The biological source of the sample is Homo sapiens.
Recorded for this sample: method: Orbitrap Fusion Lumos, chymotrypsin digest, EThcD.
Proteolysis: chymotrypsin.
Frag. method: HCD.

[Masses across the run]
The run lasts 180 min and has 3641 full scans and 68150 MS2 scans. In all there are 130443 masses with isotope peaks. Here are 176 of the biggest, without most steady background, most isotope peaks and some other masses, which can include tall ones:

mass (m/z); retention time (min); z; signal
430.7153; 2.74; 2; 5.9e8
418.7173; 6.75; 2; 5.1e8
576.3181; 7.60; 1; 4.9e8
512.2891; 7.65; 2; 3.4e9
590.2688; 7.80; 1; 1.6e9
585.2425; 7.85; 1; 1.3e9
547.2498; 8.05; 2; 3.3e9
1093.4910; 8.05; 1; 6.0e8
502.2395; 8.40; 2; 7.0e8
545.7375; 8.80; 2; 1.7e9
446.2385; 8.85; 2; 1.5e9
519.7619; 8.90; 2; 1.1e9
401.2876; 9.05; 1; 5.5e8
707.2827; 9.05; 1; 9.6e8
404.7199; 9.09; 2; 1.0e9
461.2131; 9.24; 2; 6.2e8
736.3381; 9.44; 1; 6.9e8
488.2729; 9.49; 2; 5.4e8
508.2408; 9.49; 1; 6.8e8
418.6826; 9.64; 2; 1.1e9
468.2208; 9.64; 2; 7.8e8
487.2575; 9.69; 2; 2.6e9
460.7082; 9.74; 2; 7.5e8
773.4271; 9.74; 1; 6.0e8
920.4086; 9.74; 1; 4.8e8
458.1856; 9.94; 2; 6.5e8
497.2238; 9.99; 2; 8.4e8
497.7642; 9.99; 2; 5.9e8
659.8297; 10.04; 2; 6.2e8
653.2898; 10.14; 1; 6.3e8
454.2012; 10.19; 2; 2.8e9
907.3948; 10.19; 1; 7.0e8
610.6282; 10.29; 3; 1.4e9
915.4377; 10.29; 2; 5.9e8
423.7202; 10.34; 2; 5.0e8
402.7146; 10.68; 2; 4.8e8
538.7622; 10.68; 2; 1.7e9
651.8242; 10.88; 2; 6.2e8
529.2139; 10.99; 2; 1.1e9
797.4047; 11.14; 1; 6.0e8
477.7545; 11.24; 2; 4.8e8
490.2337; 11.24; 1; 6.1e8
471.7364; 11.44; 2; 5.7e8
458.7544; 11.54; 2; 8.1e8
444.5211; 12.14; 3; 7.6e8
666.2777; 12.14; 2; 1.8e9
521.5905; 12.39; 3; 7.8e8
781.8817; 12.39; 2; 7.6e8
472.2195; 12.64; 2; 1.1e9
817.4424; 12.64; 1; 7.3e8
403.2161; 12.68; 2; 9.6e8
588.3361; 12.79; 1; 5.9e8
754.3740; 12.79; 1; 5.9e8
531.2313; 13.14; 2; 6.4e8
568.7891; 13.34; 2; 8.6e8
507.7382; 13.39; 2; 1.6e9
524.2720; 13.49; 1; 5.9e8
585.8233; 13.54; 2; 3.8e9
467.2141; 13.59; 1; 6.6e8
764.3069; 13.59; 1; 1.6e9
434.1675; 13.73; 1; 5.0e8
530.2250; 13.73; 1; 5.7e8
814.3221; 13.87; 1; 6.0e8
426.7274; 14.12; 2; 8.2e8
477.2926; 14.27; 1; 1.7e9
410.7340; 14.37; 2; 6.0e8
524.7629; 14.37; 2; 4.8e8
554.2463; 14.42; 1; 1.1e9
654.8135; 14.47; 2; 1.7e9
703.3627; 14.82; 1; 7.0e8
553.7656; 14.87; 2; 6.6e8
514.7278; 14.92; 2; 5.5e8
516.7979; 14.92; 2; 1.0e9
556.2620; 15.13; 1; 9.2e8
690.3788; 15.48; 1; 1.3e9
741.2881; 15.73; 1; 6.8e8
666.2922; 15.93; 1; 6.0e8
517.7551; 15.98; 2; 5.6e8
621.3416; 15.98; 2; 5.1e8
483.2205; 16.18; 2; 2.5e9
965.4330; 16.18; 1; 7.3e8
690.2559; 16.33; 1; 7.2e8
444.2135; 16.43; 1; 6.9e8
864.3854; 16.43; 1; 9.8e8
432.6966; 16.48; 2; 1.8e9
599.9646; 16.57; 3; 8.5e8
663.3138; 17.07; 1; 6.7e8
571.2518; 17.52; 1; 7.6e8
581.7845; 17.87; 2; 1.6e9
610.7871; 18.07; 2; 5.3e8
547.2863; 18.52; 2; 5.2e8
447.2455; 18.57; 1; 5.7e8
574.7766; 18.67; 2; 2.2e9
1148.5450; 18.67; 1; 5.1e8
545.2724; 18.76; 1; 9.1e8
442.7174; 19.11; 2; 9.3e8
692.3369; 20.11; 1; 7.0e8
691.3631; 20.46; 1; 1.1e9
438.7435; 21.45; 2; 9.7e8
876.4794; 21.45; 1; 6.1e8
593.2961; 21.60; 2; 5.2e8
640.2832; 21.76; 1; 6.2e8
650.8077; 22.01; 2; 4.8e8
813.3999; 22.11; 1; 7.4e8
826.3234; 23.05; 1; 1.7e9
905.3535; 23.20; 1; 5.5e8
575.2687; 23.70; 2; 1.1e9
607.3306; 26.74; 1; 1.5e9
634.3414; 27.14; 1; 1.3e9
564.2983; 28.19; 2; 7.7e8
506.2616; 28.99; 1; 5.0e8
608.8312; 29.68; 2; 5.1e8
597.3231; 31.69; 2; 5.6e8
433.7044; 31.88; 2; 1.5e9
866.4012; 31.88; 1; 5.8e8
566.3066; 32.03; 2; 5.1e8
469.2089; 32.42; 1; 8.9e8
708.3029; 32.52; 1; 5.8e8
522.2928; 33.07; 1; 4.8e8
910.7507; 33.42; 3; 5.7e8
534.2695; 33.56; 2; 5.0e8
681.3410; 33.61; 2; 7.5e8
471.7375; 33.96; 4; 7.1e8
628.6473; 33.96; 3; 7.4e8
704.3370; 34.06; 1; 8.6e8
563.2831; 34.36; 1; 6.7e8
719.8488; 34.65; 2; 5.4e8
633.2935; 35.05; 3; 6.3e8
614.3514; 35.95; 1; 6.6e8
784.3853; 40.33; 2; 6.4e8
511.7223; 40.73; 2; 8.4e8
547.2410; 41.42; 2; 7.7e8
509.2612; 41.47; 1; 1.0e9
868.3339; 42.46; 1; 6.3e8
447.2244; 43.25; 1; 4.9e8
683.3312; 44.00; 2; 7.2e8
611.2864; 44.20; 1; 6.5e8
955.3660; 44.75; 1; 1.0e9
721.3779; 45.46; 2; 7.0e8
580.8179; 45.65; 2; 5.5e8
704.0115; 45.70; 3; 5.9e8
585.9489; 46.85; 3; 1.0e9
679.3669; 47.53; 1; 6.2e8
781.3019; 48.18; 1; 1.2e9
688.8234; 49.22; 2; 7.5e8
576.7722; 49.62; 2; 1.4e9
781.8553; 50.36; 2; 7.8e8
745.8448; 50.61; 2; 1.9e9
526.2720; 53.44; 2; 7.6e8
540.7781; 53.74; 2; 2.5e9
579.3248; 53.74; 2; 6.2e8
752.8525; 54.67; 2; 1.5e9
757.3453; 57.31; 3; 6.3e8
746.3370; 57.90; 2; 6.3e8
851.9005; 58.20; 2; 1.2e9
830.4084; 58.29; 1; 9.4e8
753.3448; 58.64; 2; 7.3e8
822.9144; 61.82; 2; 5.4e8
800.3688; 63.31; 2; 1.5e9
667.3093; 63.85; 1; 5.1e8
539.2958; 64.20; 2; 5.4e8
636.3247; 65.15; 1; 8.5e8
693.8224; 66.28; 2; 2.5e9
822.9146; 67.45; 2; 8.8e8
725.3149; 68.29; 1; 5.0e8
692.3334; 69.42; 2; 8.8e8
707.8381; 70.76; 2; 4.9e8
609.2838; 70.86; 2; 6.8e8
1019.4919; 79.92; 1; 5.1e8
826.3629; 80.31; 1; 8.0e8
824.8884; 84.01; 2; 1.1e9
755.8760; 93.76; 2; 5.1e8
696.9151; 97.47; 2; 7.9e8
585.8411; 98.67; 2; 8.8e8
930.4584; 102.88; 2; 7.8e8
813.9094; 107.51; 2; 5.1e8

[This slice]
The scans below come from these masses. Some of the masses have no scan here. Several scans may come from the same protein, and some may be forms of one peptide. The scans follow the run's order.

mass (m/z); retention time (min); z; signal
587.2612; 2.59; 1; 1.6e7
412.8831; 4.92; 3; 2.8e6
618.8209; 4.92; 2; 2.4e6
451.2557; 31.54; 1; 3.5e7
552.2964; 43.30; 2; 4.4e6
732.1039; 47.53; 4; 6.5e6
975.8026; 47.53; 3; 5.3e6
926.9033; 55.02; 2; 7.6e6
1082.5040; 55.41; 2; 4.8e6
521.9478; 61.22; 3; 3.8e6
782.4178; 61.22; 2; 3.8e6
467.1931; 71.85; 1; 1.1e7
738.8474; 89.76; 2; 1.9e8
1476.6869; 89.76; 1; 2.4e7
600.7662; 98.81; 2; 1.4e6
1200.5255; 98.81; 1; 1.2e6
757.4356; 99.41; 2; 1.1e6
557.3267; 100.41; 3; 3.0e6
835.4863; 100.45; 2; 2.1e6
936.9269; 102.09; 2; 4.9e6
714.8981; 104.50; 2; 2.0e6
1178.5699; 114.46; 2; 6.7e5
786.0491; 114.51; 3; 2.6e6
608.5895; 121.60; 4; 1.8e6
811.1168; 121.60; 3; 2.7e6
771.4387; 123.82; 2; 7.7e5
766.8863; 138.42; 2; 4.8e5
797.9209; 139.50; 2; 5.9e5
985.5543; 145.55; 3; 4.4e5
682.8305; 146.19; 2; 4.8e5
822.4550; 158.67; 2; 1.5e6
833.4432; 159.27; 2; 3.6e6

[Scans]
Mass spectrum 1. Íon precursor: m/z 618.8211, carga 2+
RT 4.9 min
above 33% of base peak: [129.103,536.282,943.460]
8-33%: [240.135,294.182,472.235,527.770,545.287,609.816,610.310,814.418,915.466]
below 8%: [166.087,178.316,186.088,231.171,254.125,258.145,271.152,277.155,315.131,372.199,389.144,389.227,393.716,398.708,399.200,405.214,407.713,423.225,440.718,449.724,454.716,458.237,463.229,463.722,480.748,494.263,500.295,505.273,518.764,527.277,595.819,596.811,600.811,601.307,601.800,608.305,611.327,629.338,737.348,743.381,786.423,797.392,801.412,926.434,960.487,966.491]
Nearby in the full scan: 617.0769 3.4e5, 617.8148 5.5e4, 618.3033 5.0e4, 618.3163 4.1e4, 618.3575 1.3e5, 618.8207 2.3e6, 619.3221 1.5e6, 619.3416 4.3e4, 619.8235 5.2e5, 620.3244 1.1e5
Rank 1: NRTKENAEKF, probability 99%
Peak annotations:
| m/z | ion |
|---|---|
| 166.087 | y1 |
| 186.088 | int. NA |
| 240.135 | int. KE-18 |
| 254.125 | b2-17 |
| 258.145 | int. KE |
| 271.152 | b2 |
| 277.155 | y2-17 |
| 294.182 | y2 |
| 315.131 | int. ENA |
| 372.199 | b3 |
| 398.708 | b7-18^2 |
| 399.200 | b7-17^2 |
| 405.214 | y3-18 |
| 407.713 | b7^2 |
| 423.225 | y3 |
| 463.229 | b8-18^2 |
| 463.722 | b8-17^2 |
| 472.235 | b8^2 |
| 494.263 | y4 |
| 500.295 | b4 |
| 527.277 | b9-18^2 |
| 527.770 | b9-17^2 |
| 536.282 | b9^2 |
| 608.305 | y5 |
| 609.816 | precursor-18^2 |
| 610.310 | precursor-17^2 |
| 611.327 | b5-18 |
| 629.338 | b5 |
| 737.348 | y6 |
| 743.381 | b6 |
| 786.423 | a7 |
| 797.392 | b7-17 |
| 814.418 | b7 |
| 915.466 | a8 |
| 926.434 | b8-17 |
| 943.460 | b8 |
| 966.491 | y8 |

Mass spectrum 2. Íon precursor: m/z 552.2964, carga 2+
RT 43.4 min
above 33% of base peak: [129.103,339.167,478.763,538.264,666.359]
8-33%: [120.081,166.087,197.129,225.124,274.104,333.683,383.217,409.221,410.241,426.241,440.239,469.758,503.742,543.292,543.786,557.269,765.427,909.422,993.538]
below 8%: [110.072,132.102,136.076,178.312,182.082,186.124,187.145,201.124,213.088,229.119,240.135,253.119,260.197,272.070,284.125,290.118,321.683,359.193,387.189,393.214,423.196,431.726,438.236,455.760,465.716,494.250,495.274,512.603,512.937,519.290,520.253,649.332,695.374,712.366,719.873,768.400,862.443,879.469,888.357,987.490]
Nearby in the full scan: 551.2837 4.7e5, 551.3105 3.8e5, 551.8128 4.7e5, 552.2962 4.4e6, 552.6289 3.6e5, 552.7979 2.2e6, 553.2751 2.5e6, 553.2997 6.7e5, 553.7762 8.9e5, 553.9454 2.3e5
Rank 1: (-17.03)-QLNVKERSF, probability 99%
Peak annotations:
| m/z | ion |
|---|---|
| 120.081 | imm. F |
| 166.087 | y1 |
| 197.129 | a2 |
| 225.124 | b2 |
| 253.119 | y2 |
| 333.683 | y5^2 |
| 339.167 | b3 |
| 383.217 | y6^2 |
| 409.221 | y3 |
| 410.241 | a4 |
| 426.241 | b7^2 |
| 431.726 | y7-17^2 |
| 438.236 | b4 |
| 440.239 | y7^2 |
| 469.758 | b8^2 |
| 520.253 | y4-18 |
| 538.264 | y4 |
| 543.292 | precursor-18^2 |
| 543.786 | precursor-17^2 |
| 649.332 | y5-17 |
| 666.359 | y5 |
| 695.374 | b6 |
| 765.427 | y6 |
| 862.443 | y7-17 |
| 879.469 | y7 |

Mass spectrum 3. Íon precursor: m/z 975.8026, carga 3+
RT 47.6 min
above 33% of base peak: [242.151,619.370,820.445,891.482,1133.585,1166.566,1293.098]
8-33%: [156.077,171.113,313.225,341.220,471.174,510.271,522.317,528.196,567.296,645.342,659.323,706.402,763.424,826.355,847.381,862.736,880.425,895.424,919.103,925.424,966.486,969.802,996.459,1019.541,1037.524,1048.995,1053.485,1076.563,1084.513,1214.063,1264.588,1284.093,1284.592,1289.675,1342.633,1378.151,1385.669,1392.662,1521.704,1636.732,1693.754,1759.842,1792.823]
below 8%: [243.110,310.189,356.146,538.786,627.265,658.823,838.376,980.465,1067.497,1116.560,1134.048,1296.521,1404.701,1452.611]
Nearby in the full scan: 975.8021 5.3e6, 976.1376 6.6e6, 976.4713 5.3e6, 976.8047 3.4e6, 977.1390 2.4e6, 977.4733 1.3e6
Rank 1: VAAVGTC(+57.02)VAHAEPEEDGVGGQAGGSPPRLH, probability 99%
Peak annotations:
| m/z | ion |
|---|---|
| 156.077 | y1 |
| 171.113 | b2 |
| 242.151 | b3 |
| 243.110 | int. GGQ |
| 310.189 | y5^2 |
| 313.225 | a4 |
| 341.220 | b4 |
| 356.146 | int. EPE |
| 471.174 | int. PEED |
| 510.271 | y10^2 |
| 522.317 | y4 |
| 528.196 | int. PEEDG |
| 538.786 | y11^2 |
| 567.296 | y12^2 |
| 619.370 | y5 |
| 627.265 | int. PEEDGV |
| 645.342 | y14^2 |
| 659.323 | b7 |
| 706.402 | y6 |
| 763.424 | y7 |
| 820.445 | y8 |
| 838.376 | b17-18^2 |
| 847.381 | b17^2 |
| 880.425 | y18^2 |
| 891.482 | y9 |
| 895.424 | y27^3 |
| 919.103 | y28^3 |
| 925.424 | b19^2 |
| 966.486 | b10 |
| 969.802 | precursor-18^3 |
| 980.465 | y20^2 |
| 1019.541 | y10 |
| 1037.524 | b11 |
| 1048.995 | y21^2 |
| 1053.485 | b22^2 |
| 1076.563 | y11 |
| 1084.513 | y22^2 |
| 1116.560 | y12-17 |
| 1133.585 | y12 |
| 1134.048 | y23^2 |
| 1166.566 | b12 |
| 1214.063 | y24^2 |
| 1264.588 | y25^2 |
| 1284.093 | y26-18^2 |
| 1284.592 | y26-17^2 |
| 1289.675 | y14 |
| 1293.098 | y26^2 |
| 1342.633 | y27^2 |
| 1378.151 | y28^2 |
| 1385.669 | b29^2 |
| 1392.662 | b14 |
| 1404.701 | y15 |
| 1521.704 | b15 |
| 1636.732 | b16 |
| 1693.754 | b17 |
| 1759.842 | y18 |
| 1792.823 | b18 |

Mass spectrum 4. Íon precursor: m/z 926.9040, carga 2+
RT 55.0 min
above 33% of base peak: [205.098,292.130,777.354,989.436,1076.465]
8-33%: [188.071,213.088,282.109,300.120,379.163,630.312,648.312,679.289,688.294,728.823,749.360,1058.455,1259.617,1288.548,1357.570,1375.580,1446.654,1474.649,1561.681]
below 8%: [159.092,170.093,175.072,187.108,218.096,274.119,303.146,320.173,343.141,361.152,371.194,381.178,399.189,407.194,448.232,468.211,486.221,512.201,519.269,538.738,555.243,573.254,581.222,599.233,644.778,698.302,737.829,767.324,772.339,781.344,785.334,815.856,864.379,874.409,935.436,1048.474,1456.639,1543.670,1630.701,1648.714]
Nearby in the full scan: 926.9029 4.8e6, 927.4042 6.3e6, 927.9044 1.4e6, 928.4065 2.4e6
Rank 1: YRQAEEPDSPDSVSSW, probability 99%
Peak annotations:
| m/z | ion |
|---|---|
| 159.092 | imm. W |
| 175.072 | int. SS |
| 187.108 | int. SV |
| 205.098 | y1 |
| 213.088 | int. PD |
| 274.119 | y2-18 |
| 282.109 | int. PDS-18 |
| 292.130 | y2 |
| 300.120 | int. PDS |
| 303.146 | b2-17 |
| 320.173 | b2 |
| 361.152 | y3-18 |
| 379.163 | y3 |
| 399.189 | int. PDSV |
| 448.232 | b3 |
| 486.221 | b8-18^2 |
| 512.201 | int. PDSPD |
| 519.269 | b4 |
| 538.738 | b9^2 |
| 573.254 | int. PDSVSS |
| 599.233 | int. PDSPDS |
| 644.778 | b11^2 |
| 648.312 | b5 |
| 679.289 | b12-18^2 |
| 688.294 | b12^2 |
| 728.823 | b13-18^2 |
| 737.829 | b13^2 |
| 749.360 | a6 |
| 772.339 | b14-18^2 |
| 777.354 | b6 |
| 781.344 | b14^2 |
| 815.856 | b15-18^2 |
| 864.379 | y8 |
| 874.409 | b7 |
| 989.436 | b8 |
| 1048.474 | a9 |
| 1058.455 | b9-18 |
| 1076.465 | b9 |
| 1288.548 | b11 |
| 1357.570 | b12-18 |
| 1375.580 | b12 |
| 1446.654 | a13 |
| 1456.639 | b13-18 |
| 1474.649 | b13 |
| 1543.670 | b14-18 |
| 1561.681 | b14 |
| 1630.701 | b15-18 |
| 1648.714 | b15 |

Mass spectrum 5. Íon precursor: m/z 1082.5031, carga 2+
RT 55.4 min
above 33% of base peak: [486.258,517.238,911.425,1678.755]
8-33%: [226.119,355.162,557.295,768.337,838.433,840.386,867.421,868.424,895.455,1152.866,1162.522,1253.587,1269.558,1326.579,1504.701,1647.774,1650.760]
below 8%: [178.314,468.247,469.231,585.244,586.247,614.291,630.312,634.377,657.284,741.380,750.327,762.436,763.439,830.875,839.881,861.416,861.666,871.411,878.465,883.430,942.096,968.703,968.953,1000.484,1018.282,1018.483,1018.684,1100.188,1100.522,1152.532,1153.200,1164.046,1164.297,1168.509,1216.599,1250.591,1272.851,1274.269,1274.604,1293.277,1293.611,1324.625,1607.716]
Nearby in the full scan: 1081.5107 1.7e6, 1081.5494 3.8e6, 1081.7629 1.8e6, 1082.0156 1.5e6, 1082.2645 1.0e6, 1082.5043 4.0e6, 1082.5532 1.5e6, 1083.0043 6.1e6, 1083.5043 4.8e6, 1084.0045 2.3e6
Rank 1: RASSDPPEAPC(+57.02)TGPPSAPQEL, probability 99%
Peak annotations:
| m/z | ion |
|---|---|
| 226.119 | int. PQ |
| 355.162 | int. PQE |
| 468.247 | y4-18 |
| 469.231 | y4-17 |
| 486.258 | y4 |
| 517.238 | b5 |
| 557.295 | y5 |
| 614.291 | b6 |
| 741.380 | y7 |
| 830.875 | b17-18^2 |
| 838.433 | y8 |
| 839.881 | b17^2 |
| 840.386 | b8 |
| 883.430 | a9 |
| 895.455 | y9 |
| 911.425 | b9 |
| 1168.509 | b11 |
| 1253.587 | y12 |
| 1269.558 | b12 |
| 1324.625 | y13 |
| 1326.579 | b13 |
| 1607.716 | b16 |
| 1647.774 | y16 |
| 1650.760 | a17 |
| 1678.755 | b17 |

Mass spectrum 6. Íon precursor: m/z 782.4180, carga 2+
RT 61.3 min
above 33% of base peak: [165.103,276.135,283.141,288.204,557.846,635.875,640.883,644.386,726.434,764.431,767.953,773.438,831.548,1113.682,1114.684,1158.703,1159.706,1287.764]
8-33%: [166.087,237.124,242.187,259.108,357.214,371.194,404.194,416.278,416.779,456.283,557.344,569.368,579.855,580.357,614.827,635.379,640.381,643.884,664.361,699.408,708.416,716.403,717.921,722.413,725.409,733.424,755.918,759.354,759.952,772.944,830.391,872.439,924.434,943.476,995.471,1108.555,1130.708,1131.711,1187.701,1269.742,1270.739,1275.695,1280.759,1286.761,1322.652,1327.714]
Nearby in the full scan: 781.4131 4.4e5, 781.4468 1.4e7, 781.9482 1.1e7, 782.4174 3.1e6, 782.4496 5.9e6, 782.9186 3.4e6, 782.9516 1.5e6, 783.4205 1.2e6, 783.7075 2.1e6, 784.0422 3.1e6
Rank 1: LKDVIATDKEDVAF, probability 90%
Peak annotations:
| m/z | ion |
|---|---|
| 166.087 | y1 |
| 237.124 | y2 |
| 242.187 | b2 |
| 357.214 | b3 |
| 456.283 | b4 |
| 569.368 | b5 |
| 614.827 | b11^2 |
| 664.361 | b12^2 |
| 924.434 | y8 |
| 995.471 | y9 |
| 1108.555 | y10 |
| 1322.652 | y12 |
| 1327.714 | b12 |

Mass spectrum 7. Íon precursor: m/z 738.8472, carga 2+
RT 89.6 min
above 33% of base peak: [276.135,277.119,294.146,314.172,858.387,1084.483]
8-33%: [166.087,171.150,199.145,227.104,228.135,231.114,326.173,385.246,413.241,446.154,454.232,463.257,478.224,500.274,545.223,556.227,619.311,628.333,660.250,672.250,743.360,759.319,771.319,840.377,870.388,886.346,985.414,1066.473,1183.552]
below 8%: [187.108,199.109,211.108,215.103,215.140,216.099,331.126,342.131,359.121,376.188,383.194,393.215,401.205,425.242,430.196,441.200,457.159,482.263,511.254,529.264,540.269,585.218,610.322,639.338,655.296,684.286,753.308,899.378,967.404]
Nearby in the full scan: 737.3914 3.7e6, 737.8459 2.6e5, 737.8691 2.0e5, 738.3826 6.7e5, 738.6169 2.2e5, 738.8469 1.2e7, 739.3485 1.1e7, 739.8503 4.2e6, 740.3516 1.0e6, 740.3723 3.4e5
Rank 1: VVDVSQDDPEVQF, probability 99%
Peak annotations:
| m/z | ion |
|---|---|
| 166.087 | y1 |
| 171.150 | a2 |
| 187.108 | int. VS |
| 199.109 | int. PE-28 |
| 199.145 | b2 |
| 215.103 | int. VD |
| 216.099 | int. SQ |
| 227.104 | int. PE |
| 228.135 | int. VQ |
| 276.135 | y2-18 |
| 277.119 | y2-17 |
| 294.146 | y2 |
| 314.172 | b3 |
| 326.173 | int. PEV |
| 331.126 | int. SQD |
| 342.131 | int. DPE |
| 359.121 | int. QDD |
| 376.188 | y3-17 |
| 385.246 | a4 |
| 393.215 | y3 |
| 401.205 | int. VDVS |
| 413.241 | b4 |
| 430.196 | int. DVSQ |
| 441.200 | int. DPEV |
| 446.154 | int. SQDD |
| 454.232 | int. PEVQ |
| 457.159 | int. DDPE |
| 482.263 | b5-18 |
| 500.274 | b5 |
| 610.322 | b6-18 |
| 619.311 | y5 |
| 628.333 | b6 |
| 743.360 | b7 |
| 840.377 | b8-18 |
| 858.387 | b8 |
| 1066.473 | b10-18 |
| 1084.483 | b10 |
| 1183.552 | b11 |

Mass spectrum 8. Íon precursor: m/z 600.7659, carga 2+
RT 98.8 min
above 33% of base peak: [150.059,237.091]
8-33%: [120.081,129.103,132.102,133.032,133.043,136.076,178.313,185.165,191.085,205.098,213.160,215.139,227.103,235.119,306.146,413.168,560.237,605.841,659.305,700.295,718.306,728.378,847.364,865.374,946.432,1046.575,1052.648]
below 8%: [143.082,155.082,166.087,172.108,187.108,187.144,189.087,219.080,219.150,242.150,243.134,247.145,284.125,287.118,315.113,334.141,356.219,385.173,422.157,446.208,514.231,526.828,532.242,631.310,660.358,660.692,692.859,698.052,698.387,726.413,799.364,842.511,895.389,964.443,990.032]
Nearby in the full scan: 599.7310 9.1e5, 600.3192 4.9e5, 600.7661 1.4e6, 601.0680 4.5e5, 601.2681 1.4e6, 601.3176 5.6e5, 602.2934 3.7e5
Rank 1: FGTPEGEFVSM, probability 99%
Peak annotations:
| m/z | ion |
|---|---|
| 120.081 | imm. F |
| 150.059 | y1 |
| 187.108 | int. VS |
| 205.098 | b2 |
| 219.080 | y2-18 |
| 219.150 | int. FV-28 |
| 227.103 | int. PE |
| 237.091 | y2 |
| 247.145 | int. FV |
| 284.125 | int. PEG |
| 306.146 | b3 |
| 334.141 | int. GEF |
| 385.173 | int. GTPE |
| 413.168 | int. PEGE |
| 514.231 | b5-18 |
| 532.242 | b5 |
| 560.237 | int. PEGEF |
| 659.305 | int. PEGEFV |
| 700.295 | b7-18 |
| 718.306 | b7 |
| 847.364 | b8-18 |
| 865.374 | b8 |
| 895.389 | y8 |
| 946.432 | b9-18 |
| 964.443 | b9 |

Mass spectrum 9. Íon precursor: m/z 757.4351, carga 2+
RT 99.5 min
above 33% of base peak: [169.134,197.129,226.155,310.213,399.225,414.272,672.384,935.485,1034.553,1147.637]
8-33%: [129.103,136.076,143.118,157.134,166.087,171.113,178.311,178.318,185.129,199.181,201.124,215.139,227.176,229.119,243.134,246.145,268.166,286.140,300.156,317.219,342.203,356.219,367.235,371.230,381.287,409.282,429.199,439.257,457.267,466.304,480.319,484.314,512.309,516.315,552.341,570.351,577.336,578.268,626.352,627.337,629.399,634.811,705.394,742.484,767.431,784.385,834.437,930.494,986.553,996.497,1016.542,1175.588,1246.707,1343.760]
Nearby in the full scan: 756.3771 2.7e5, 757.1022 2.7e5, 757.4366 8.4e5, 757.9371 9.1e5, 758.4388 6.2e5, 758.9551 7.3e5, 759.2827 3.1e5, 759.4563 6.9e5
Rank 1: GIPVIVTEQYPKGL, probability 99%
Peak annotations:
| m/z | ion |
|---|---|
| 136.076 | imm. Y |
| 143.118 | a2 |
| 171.113 | b2 |
| 268.166 | b3 |
| 310.213 | int. IPV |
| 317.219 | y3 |
| 367.235 | b4 |
| 409.282 | int. PVIV |
| 414.272 | y4 |
| 480.319 | b5 |
| 577.336 | y5 |
| 672.384 | y12^2 |
| 705.394 | y6 |
| 834.437 | y7 |
| 935.485 | y8 |
| 1016.542 | y9-18 |
| 1034.553 | y9 |
| 1147.637 | y10 |
| 1246.707 | y11 |
| 1343.760 | y12 |

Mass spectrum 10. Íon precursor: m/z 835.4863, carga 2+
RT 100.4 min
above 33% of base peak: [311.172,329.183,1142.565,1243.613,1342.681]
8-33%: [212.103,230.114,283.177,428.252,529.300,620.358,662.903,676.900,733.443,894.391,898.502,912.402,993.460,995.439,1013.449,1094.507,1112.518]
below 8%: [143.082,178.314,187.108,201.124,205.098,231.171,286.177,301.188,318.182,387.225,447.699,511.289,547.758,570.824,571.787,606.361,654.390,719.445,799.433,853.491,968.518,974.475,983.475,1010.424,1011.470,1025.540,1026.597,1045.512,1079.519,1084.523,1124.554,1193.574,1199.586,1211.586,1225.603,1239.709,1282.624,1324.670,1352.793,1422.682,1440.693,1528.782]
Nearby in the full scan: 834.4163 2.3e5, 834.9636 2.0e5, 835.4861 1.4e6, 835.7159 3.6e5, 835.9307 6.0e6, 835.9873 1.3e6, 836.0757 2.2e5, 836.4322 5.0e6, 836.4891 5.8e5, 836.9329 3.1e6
Rank 1: KLGVTANDVKNVIIW, probability 90%
Peak annotations:
| m/z | ion |
|---|---|
| 205.098 | y1 |
| 318.182 | y2 |
| 570.824 | b11^2 |
| 620.358 | b12^2 |
| 676.900 | b13^2 |
| 733.443 | b14^2 |
| 799.433 | b8 |
| 898.502 | b9 |
| 1026.597 | b10 |
| 1239.709 | b12 |
| 1352.793 | b13 |

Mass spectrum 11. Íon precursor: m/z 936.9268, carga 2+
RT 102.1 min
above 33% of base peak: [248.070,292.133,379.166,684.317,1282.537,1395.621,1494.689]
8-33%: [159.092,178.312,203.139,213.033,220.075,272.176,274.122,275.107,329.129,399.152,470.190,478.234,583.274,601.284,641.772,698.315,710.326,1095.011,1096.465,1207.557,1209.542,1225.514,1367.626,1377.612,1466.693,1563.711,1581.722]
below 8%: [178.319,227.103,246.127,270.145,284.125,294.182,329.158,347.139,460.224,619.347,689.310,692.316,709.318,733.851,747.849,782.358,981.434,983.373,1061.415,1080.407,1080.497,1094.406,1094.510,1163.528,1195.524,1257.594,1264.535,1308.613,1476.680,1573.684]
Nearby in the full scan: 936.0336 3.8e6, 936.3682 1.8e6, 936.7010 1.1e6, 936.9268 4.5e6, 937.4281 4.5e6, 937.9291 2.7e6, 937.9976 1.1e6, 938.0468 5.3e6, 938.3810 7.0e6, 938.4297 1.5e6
Rank 1: no reliable match

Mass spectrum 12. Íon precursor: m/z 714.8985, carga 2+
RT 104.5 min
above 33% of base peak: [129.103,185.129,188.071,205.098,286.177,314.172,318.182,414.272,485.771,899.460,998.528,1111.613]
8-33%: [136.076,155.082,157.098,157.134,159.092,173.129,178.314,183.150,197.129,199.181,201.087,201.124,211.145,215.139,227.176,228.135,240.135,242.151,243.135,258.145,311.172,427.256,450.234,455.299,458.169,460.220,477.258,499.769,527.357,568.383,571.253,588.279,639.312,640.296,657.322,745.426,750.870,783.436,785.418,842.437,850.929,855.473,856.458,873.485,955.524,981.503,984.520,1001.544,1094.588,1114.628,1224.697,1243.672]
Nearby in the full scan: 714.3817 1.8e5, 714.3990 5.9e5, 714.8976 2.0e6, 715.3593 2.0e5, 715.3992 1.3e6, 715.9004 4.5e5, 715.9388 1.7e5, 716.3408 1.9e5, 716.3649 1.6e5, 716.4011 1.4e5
Against scan 10, this peptide measures about 241.18 Da lighter. Recurring here: scan 10's y1 and y2. Shifted by that mass, divided by the ion's charge: that scan's b9 to 657.322 (b7 here), b10 to 785.418 (b8 here), b11^2 to 450.234 (b9^2 here), b12 to 998.528 (b10 here), b12^2 to 499.769 (b10^2 here).
Rank 1: GVTANDVKNVIIW, probability 98%
Peak annotations:
| m/z | ion |
|---|---|
| 129.103 | a2 |
| 157.098 | b2 |
| 159.092 | imm. W |
| 173.129 | int. VT-28 |
| 199.181 | int. II-28 |
| 201.124 | int. VT |
| 205.098 | y1 |
| 227.176 | int. II |
| 240.135 | b3-18 |
| 258.145 | b3 |
| 311.172 | b4-18 |
| 318.182 | y2 |
| 450.234 | b9^2 |
| 455.299 | int. KNVI |
| 499.769 | b10^2 |
| 639.312 | b7-18 |
| 640.296 | b7-17 |
| 657.322 | b7 |
| 785.418 | b8 |
| 899.460 | b9 |
| 981.503 | b10-17 |
| 998.528 | b10 |
| 1094.588 | b11-17 |
| 1111.613 | b11 |
| 1224.697 | b12 |

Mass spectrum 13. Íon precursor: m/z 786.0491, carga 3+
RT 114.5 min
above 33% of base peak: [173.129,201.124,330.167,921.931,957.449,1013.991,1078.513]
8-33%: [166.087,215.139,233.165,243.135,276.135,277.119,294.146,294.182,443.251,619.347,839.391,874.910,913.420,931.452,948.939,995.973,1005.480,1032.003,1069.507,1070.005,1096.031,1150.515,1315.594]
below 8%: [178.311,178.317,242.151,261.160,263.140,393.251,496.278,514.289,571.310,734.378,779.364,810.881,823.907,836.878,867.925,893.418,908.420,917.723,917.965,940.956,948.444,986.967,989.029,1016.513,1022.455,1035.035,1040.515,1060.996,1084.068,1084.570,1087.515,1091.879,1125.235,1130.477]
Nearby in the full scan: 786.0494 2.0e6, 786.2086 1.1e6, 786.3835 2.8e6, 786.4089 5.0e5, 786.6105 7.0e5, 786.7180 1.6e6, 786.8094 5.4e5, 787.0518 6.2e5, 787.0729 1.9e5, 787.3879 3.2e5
Rank 1: SLELAGLDEIGKRYGEDSEQF, probability 90%
Peak annotations:
| m/z | ion |
|---|---|
| 166.087 | y1 |
| 173.129 | a2 |
| 201.124 | b2 |
| 215.139 | int. LE-28 |
| 242.151 | int. LAG |
| 243.135 | int. LE |
| 276.135 | y2-18 |
| 277.119 | y2-17 |
| 294.146 | y2 |
| 330.167 | b3 |
| 443.251 | b4 |
| 496.278 | b5-18 |
| 514.289 | b5 |
| 571.310 | b6 |
| 779.364 | y13^2 |
| 836.878 | y14^2 |
| 893.418 | y15^2 |
| 913.420 | y16-17^2 |
| 921.931 | y16^2 |
| 948.444 | y17-18^2 |
| 948.939 | y17-17^2 |
| 957.449 | y17^2 |
| 1005.480 | y18-17^2 |
| 1013.991 | y18^2 |
| 1032.003 | b19^2 |
| 1069.507 | y19-18^2 |
| 1070.005 | y19-17^2 |
| 1078.513 | y19^2 |
| 1087.515 | b20-17^2 |
| 1096.031 | b20^2 |
| 1130.477 | y9 |
| 1315.594 | y11 |

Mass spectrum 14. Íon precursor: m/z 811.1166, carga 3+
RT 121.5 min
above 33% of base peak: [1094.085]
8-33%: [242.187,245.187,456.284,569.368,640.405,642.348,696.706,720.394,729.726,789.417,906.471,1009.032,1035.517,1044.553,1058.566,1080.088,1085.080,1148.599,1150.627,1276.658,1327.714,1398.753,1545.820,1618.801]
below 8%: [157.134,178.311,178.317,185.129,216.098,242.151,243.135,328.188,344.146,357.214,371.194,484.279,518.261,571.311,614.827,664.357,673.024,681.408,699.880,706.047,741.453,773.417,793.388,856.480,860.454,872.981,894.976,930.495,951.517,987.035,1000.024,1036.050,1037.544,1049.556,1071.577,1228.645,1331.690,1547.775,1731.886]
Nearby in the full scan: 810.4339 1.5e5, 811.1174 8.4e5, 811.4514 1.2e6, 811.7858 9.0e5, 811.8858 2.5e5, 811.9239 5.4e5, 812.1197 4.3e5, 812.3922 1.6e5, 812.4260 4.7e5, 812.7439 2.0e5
Relative to scan 6, this peptide measures about 867.51 Da heavier. Recurring here: scan 6's b2, b3, b4, b5, b11^2, b12 and b12^2.
Rank 1: LKDVIATDKEDVAFKDLDVAIL, probability 99%
Peak annotations:
| m/z | ion |
|---|---|
| 157.134 | int. IA-28 |
| 185.129 | int. IA |
| 242.187 | b2 |
| 245.187 | y2 |
| 328.188 | int. DVI |
| 344.146 | int. EDV |
| 357.214 | b3 |
| 456.284 | b4 |
| 484.279 | b9-17^2 |
| 569.368 | b5 |
| 614.827 | b11^2 |
| 640.405 | b6 |
| 664.357 | b12^2 |
| 699.880 | b13^2 |
| 741.453 | b7 |
| 773.417 | b14^2 |
| 856.480 | b8 |
| 894.976 | b16^2 |
| 951.517 | b17^2 |
| 1000.024 | b18-18^2 |
| 1009.032 | b18^2 |
| 1049.556 | b19-18^2 |
| 1058.566 | b19^2 |
| 1085.080 | b20-18^2 |
| 1094.085 | b20^2 |
| 1150.627 | b21^2 |
| 1228.645 | b11 |
| 1327.714 | b12 |
| 1398.753 | b13 |
| 1545.820 | b14 |

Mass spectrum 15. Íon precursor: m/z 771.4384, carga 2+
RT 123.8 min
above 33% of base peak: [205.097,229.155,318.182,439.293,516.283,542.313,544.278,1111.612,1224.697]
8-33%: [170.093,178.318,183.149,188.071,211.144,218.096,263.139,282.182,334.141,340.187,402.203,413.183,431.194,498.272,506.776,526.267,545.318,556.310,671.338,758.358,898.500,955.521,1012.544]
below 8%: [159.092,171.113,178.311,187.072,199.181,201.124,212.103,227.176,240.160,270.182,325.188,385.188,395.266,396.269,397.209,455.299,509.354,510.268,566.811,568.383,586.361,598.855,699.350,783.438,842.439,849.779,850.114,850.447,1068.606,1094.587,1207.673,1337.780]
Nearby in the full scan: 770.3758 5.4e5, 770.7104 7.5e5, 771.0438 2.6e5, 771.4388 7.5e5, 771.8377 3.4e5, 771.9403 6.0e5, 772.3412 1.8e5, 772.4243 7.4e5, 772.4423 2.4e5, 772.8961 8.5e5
Compared with scan 12, this peptide measures about 113.08 Da heavier. Shared peaks include that scan's y1 and y2. Moved by the same mass, divided by the ion's charge: that scan's b2 to 270.182 (b3 here), b8 to 898.500 (b9 here), b9 to 1012.544 (b10 here), b9^2 to 506.776 (b10^2 here), b10 to 1111.612 (b11 here).
Rank 1: LGVTANDVKNVIIW, probability 99%
Peak annotations:
| m/z | ion |
|---|---|
| 159.092 | imm. W |
| 171.113 | b2 |
| 205.097 | y1 |
| 270.182 | b3 |
| 318.182 | y2 |
| 455.299 | int. KNVI |
| 506.776 | b10^2 |
| 556.310 | b6 |
| 671.338 | b7 |
| 898.500 | b9 |
| 1012.544 | b10 |
| 1094.587 | b11-17 |
| 1111.612 | b11 |
| 1207.673 | b12-17 |
| 1224.697 | b12 |
| 1337.780 | b13 |

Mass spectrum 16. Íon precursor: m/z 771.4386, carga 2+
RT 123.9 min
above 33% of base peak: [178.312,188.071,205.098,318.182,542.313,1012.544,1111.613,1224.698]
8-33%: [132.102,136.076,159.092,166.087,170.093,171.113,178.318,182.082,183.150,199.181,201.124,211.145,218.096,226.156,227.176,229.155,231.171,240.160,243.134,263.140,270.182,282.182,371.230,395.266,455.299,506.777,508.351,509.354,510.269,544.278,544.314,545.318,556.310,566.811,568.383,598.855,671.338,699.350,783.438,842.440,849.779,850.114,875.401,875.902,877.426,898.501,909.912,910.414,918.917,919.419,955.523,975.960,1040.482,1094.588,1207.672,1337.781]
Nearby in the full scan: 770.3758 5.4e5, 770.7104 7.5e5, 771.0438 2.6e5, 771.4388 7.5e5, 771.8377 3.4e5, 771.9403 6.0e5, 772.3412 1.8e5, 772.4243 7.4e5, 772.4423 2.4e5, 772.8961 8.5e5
Same precursor as scan 15 and at about the same time. Shared peaks include that scan's b9, b10, b10^2, b11, b12, b13, y1 and y2.
Rank 1: LGVTANDVKNVIIW, probability 99%
Peak annotations:
| m/z | ion |
|---|---|
| 159.092 | imm. W |
| 171.113 | b2 |
| 205.098 | y1 |
| 270.182 | b3 |
| 318.182 | y2 |
| 371.230 | b4 |
| 455.299 | int. KNVI |
| 506.777 | b10^2 |
| 556.310 | b6 |
| 671.338 | b7 |
| 898.501 | b9 |
| 1012.544 | b10 |
| 1094.588 | b11-17 |
| 1111.613 | b11 |
| 1207.672 | b12-17 |
| 1224.698 | b12 |
| 1337.781 | b13 |

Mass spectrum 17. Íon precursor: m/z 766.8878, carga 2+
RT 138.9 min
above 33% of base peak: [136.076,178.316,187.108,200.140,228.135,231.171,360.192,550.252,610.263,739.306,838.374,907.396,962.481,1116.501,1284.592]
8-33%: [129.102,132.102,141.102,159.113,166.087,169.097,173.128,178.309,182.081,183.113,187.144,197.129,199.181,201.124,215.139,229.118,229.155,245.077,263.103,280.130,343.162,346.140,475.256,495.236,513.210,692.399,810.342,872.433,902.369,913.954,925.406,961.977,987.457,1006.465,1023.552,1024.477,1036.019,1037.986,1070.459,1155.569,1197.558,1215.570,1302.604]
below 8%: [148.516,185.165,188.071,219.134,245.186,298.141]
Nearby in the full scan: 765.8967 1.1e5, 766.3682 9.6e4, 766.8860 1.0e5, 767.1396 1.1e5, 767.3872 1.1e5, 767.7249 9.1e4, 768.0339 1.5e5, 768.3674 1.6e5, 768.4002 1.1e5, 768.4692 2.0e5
Rank 1: LTYPPGGWDEVSVL, probability 99%
Peak annotations:
| m/z | ion |
|---|---|
| 132.102 | y1 |
| 136.076 | imm. Y |
| 187.144 | a2 |
| 197.129 | b2-18 |
| 215.139 | b2 |
| 231.171 | y2 |
| 360.192 | b3-18 |
| 475.256 | b4 |
| 495.236 | int. PPGGW |
| 513.210 | int. PGGWD |
| 610.263 | int. PPGGWD |
| 872.433 | b8 |
| 987.457 | b9 |
| 1116.501 | b10 |
| 1155.569 | y11 |
| 1197.558 | b11-18 |
| 1215.570 | b11 |
| 1284.592 | b12-18 |
| 1302.604 | b12 |

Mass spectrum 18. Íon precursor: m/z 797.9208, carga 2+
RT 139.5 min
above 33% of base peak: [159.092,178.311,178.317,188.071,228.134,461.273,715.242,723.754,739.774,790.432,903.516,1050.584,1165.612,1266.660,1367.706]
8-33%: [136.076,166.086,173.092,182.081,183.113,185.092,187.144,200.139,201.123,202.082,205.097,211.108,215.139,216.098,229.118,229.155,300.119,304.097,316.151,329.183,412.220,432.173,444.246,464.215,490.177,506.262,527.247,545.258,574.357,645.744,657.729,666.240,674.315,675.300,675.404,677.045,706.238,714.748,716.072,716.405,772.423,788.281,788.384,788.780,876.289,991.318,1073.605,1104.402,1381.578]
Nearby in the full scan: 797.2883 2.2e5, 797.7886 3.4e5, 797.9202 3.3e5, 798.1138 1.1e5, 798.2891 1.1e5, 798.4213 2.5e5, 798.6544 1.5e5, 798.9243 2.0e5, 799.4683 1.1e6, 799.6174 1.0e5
Rank 1: LNTTDFLDTIKSNL, probability 99%
Peak annotations:
| m/z | ion |
|---|---|
| 187.144 | int. TI-28 |
| 200.139 | a2 |
| 202.082 | int. SN |
| 211.108 | b2-17 |
| 215.139 | int. TI |
| 216.098 | int. NT |
| 228.134 | b2 |
| 229.118 | y2-17 |
| 316.151 | y3-17 |
| 329.183 | b3 |
| 412.220 | b4-18 |
| 432.173 | int. NTTD |
| 444.246 | y4-17 |
| 461.273 | y4 |
| 527.247 | b5-18 |
| 545.258 | b5 |
| 574.357 | y5 |
| 674.315 | b6-18 |
| 675.300 | b6-17 |
| 675.404 | y6 |
| 772.423 | y7-18 |
| 788.384 | b7-17 |
| 790.432 | y7 |
| 903.516 | y8 |
| 1050.584 | y9 |
| 1165.612 | y10 |
| 1266.660 | y11 |
| 1367.706 | y12 |

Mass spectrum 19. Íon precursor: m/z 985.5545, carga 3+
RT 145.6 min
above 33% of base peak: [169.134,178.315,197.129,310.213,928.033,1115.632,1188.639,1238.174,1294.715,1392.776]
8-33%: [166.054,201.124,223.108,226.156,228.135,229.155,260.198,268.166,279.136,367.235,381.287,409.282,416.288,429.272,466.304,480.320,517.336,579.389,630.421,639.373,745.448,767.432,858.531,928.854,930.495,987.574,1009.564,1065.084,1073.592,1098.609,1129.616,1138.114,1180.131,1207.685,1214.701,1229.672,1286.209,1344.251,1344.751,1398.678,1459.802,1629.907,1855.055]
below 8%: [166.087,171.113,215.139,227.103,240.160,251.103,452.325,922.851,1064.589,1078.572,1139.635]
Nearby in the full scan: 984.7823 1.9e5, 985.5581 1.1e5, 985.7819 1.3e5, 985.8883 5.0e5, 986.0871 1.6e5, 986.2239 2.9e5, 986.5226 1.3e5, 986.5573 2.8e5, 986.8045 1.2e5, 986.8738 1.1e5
Relative to scan 9, the neutral mass is about 1440.79 Da heavier. The peaks in common include that scan's b2, b3, b4 and b5. Moved by the same mass, divided by the ion's charge: scan 9's y4 to 1855.055 (y18 here), y12^2 to 1392.776 (y26^2 here).
Rank 1: GIPVIVTEQYPKGLGSTVQEIDLTGVKL, probability 99%
Peak annotations:
| m/z | ion |
|---|---|
| 169.134 | int. PV-28 |
| 171.113 | b2 |
| 197.129 | int. PV |
| 201.124 | int. VT |
| 215.139 | int. LT |
| 226.156 | int. PK |
| 228.135 | int. VQ |
| 260.198 | y2 |
| 268.166 | b3 |
| 310.213 | int. IPV |
| 367.235 | b4 |
| 409.282 | int. PVIV |
| 416.288 | y4 |
| 452.325 | a5 |
| 480.320 | b5 |
| 517.336 | y5 |
| 579.389 | b6 |
| 630.421 | y6 |
| 639.373 | int. PVIVTE |
| 745.448 | y7 |
| 858.531 | y8 |
| 928.033 | y18^2 |
| 928.854 | y26^3 |
| 987.574 | y9 |
| 1009.564 | y19^2 |
| 1064.589 | y20-18^2 |
| 1065.084 | y20-17^2 |
| 1073.592 | y20^2 |
| 1098.609 | y10-17 |
| 1115.632 | y10 |
| 1138.114 | y21^2 |
| 1180.131 | y22-17^2 |
| 1188.639 | y22^2 |
| 1214.701 | y11 |
| 1238.174 | y23^2 |
| 1286.209 | y24-17^2 |
| 1294.715 | y24^2 |
| 1344.251 | y25^2 |
| 1344.751 | y25^2+i |
| 1392.776 | y26^2 |
| 1459.802 | y14 |
| 1629.907 | y16 |
| 1855.055 | y18 |

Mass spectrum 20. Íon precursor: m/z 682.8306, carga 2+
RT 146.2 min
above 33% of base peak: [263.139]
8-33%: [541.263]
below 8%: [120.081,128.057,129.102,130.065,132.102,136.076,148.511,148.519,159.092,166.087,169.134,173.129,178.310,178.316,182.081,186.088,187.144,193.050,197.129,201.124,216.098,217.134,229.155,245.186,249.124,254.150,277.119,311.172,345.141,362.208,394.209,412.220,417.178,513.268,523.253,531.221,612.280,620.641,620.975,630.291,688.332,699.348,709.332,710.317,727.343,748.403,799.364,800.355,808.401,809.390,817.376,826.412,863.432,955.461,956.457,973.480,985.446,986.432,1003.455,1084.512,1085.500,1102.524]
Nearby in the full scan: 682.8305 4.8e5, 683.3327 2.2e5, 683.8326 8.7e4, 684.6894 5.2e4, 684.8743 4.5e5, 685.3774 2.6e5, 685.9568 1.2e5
Rank 1: FEPVNTEWVPF, probability 99%
Peak annotations:
| m/z | ion |
|---|---|
| 120.081 | imm. F |
| 159.092 | imm. W |
| 166.087 | y1 |
| 169.134 | int. PV-28 |
| 197.129 | int. PV |
| 216.098 | int. NT |
| 249.124 | a2 |
| 263.139 | y2 |
| 277.119 | b2 |
| 311.172 | int. PVN |
| 345.141 | int. NTE |
| 362.208 | y3 |
| 412.220 | int. PVNT |
| 417.178 | int. TEW |
| 531.221 | int. NTEW |
| 541.263 | int. PVNTE |
| 688.332 | b6 |
| 727.343 | int. PVNTEW |
| 799.364 | b7-18 |
| 800.355 | b7-17 |
| 817.376 | b7 |
| 973.480 | y8-18 |
| 985.446 | b8-18 |
| 986.432 | b8-17 |
| 1003.455 | b8 |
| 1084.512 | b9-18 |
| 1085.500 | b9-17 |
| 1102.524 | b9 |

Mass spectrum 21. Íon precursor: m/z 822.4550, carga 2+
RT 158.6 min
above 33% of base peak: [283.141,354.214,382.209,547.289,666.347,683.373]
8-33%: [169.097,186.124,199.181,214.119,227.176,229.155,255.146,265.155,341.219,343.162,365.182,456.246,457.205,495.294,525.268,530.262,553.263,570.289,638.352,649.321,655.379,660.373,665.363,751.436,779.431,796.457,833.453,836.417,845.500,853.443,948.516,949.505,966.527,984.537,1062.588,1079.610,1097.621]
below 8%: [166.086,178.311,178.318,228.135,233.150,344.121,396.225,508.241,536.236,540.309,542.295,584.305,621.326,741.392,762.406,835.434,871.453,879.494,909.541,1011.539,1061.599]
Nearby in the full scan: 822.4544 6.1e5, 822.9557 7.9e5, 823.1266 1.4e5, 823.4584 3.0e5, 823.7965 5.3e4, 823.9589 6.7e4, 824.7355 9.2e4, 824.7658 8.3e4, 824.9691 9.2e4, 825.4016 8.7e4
Rank 1: ILNDNLISTLPANVF, probability 99%
Peak annotations:
| m/z | ion |
|---|---|
| 166.086 | y1 |
| 169.097 | int. PA |
| 186.124 | int. NV-28 |
| 199.181 | a2 |
| 214.119 | int. NV |
| 227.176 | b2 |
| 228.135 | int. LN |
| 265.155 | y2 |
| 283.141 | int. PAN |
| 341.219 | b3 |
| 343.162 | int. LND |
| 344.121 | int. NDN |
| 382.209 | int. PANV |
| 396.225 | int. LPAN |
| 456.246 | b4 |
| 457.205 | int. LNDN |
| 530.262 | y5-17 |
| 542.295 | a5 |
| 547.289 | y5 |
| 553.263 | b5-17 |
| 570.289 | b5 |
| 655.379 | a6 |
| 660.373 | y6 |
| 665.363 | b6-18 |
| 666.347 | b6-17 |
| 683.373 | b6 |
| 779.431 | b7-17 |
| 796.457 | b7 |
| 966.527 | b9-18 |
| 984.537 | b9 |
| 1079.610 | b10-18 |
| 1097.621 | b10 |

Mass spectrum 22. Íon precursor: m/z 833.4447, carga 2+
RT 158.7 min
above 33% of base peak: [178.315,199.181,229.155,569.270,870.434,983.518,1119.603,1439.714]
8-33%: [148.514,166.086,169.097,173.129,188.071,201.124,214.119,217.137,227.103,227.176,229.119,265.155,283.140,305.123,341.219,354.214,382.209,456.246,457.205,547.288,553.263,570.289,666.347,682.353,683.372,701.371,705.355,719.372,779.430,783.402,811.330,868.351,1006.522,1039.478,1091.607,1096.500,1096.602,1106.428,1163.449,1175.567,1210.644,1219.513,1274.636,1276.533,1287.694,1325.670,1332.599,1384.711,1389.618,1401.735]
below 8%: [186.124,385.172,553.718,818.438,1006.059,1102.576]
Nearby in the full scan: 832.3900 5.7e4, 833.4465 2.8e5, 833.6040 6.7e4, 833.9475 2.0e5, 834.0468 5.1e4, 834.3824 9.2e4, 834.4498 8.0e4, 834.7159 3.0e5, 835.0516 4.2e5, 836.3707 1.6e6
Rank 1: not identified

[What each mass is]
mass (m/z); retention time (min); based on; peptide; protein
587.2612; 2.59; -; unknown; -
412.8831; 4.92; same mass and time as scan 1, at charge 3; NRTKENAEKF; CRYM
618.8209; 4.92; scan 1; NRTKENAEKF; CRYM
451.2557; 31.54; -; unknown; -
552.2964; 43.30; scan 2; (-17.03)-QLNVKERSF; EPHB6
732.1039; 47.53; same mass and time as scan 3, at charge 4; VAAVGTC(+57.02)VAHAEPEEDGVGGQAGGSPPRLH; EPHB6
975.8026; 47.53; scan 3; VAAVGTC(+57.02)VAHAEPEEDGVGGQAGGSPPRLH; EPHB6
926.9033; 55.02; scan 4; YRQAEEPDSPDSVSSW; EPHB6
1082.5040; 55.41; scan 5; RASSDPPEAPC(+57.02)TGPPSAPQEL; EPHB6
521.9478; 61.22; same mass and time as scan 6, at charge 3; LKDVIATDKEDVAF; MDH1
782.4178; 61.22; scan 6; LKDVIATDKEDVAF; MDH1
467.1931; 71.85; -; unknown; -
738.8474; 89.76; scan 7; VVDVSQDDPEVQF; -
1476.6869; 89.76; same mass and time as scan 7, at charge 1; VVDVSQDDPEVQF; -
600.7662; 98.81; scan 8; FGTPEGEFVSM; MDH1
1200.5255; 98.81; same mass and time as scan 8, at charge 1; FGTPEGEFVSM; MDH1
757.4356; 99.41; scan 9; GIPVIVTEQYPKGL; ISOC1
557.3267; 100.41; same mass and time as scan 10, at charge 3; KLGVTANDVKNVIIW; MDH1
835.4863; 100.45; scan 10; KLGVTANDVKNVIIW; MDH1
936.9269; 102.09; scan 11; unknown; -
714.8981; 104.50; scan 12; GVTANDVKNVIIW; MDH1
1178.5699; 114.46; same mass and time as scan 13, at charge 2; SLELAGLDEIGKRYGEDSEQF; -
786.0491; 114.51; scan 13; SLELAGLDEIGKRYGEDSEQF; -
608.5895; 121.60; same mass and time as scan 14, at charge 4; LKDVIATDKEDVAFKDLDVAIL; MDH1
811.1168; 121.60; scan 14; LKDVIATDKEDVAFKDLDVAIL; MDH1
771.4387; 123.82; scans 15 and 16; LGVTANDVKNVIIW; MDH1
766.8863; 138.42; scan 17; LTYPPGGWDEVSVL; EPHB6
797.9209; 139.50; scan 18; LNTTDFLDTIKSNL; IDH2
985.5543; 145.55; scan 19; GIPVIVTEQYPKGLGSTVQEIDLTGVKL; ISOC1
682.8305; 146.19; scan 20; FEPVNTEWVPF; PAPPA2
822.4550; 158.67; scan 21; ILNDNLISTLPANVF; SLITRK1
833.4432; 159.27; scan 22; unknown; -

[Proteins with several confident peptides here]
- Scans 2, 3, 4, 5 and 17: 5 peptides of Ephrin type-B receptor 6 (EPHB6, O15197). These scans cover residues 49-62, 132-147, 193-201, 256-285 and 356-376 of its 1021 residues.
- Scans 6, 8, 10, 12, 14, 15 and 16: 6 peptides of Malate dehydrogenase, cytoplasmic (MDH1, P40925). These scans cover residues 65-86, 170-184 and 259-269 of its 334 residues.
- Scans 9 and 19: 2 peptides of Isochorismatase domain-containing protein 1 (ISOC1, Q96CN7). These scans cover residues 151-178 of its 298 residues.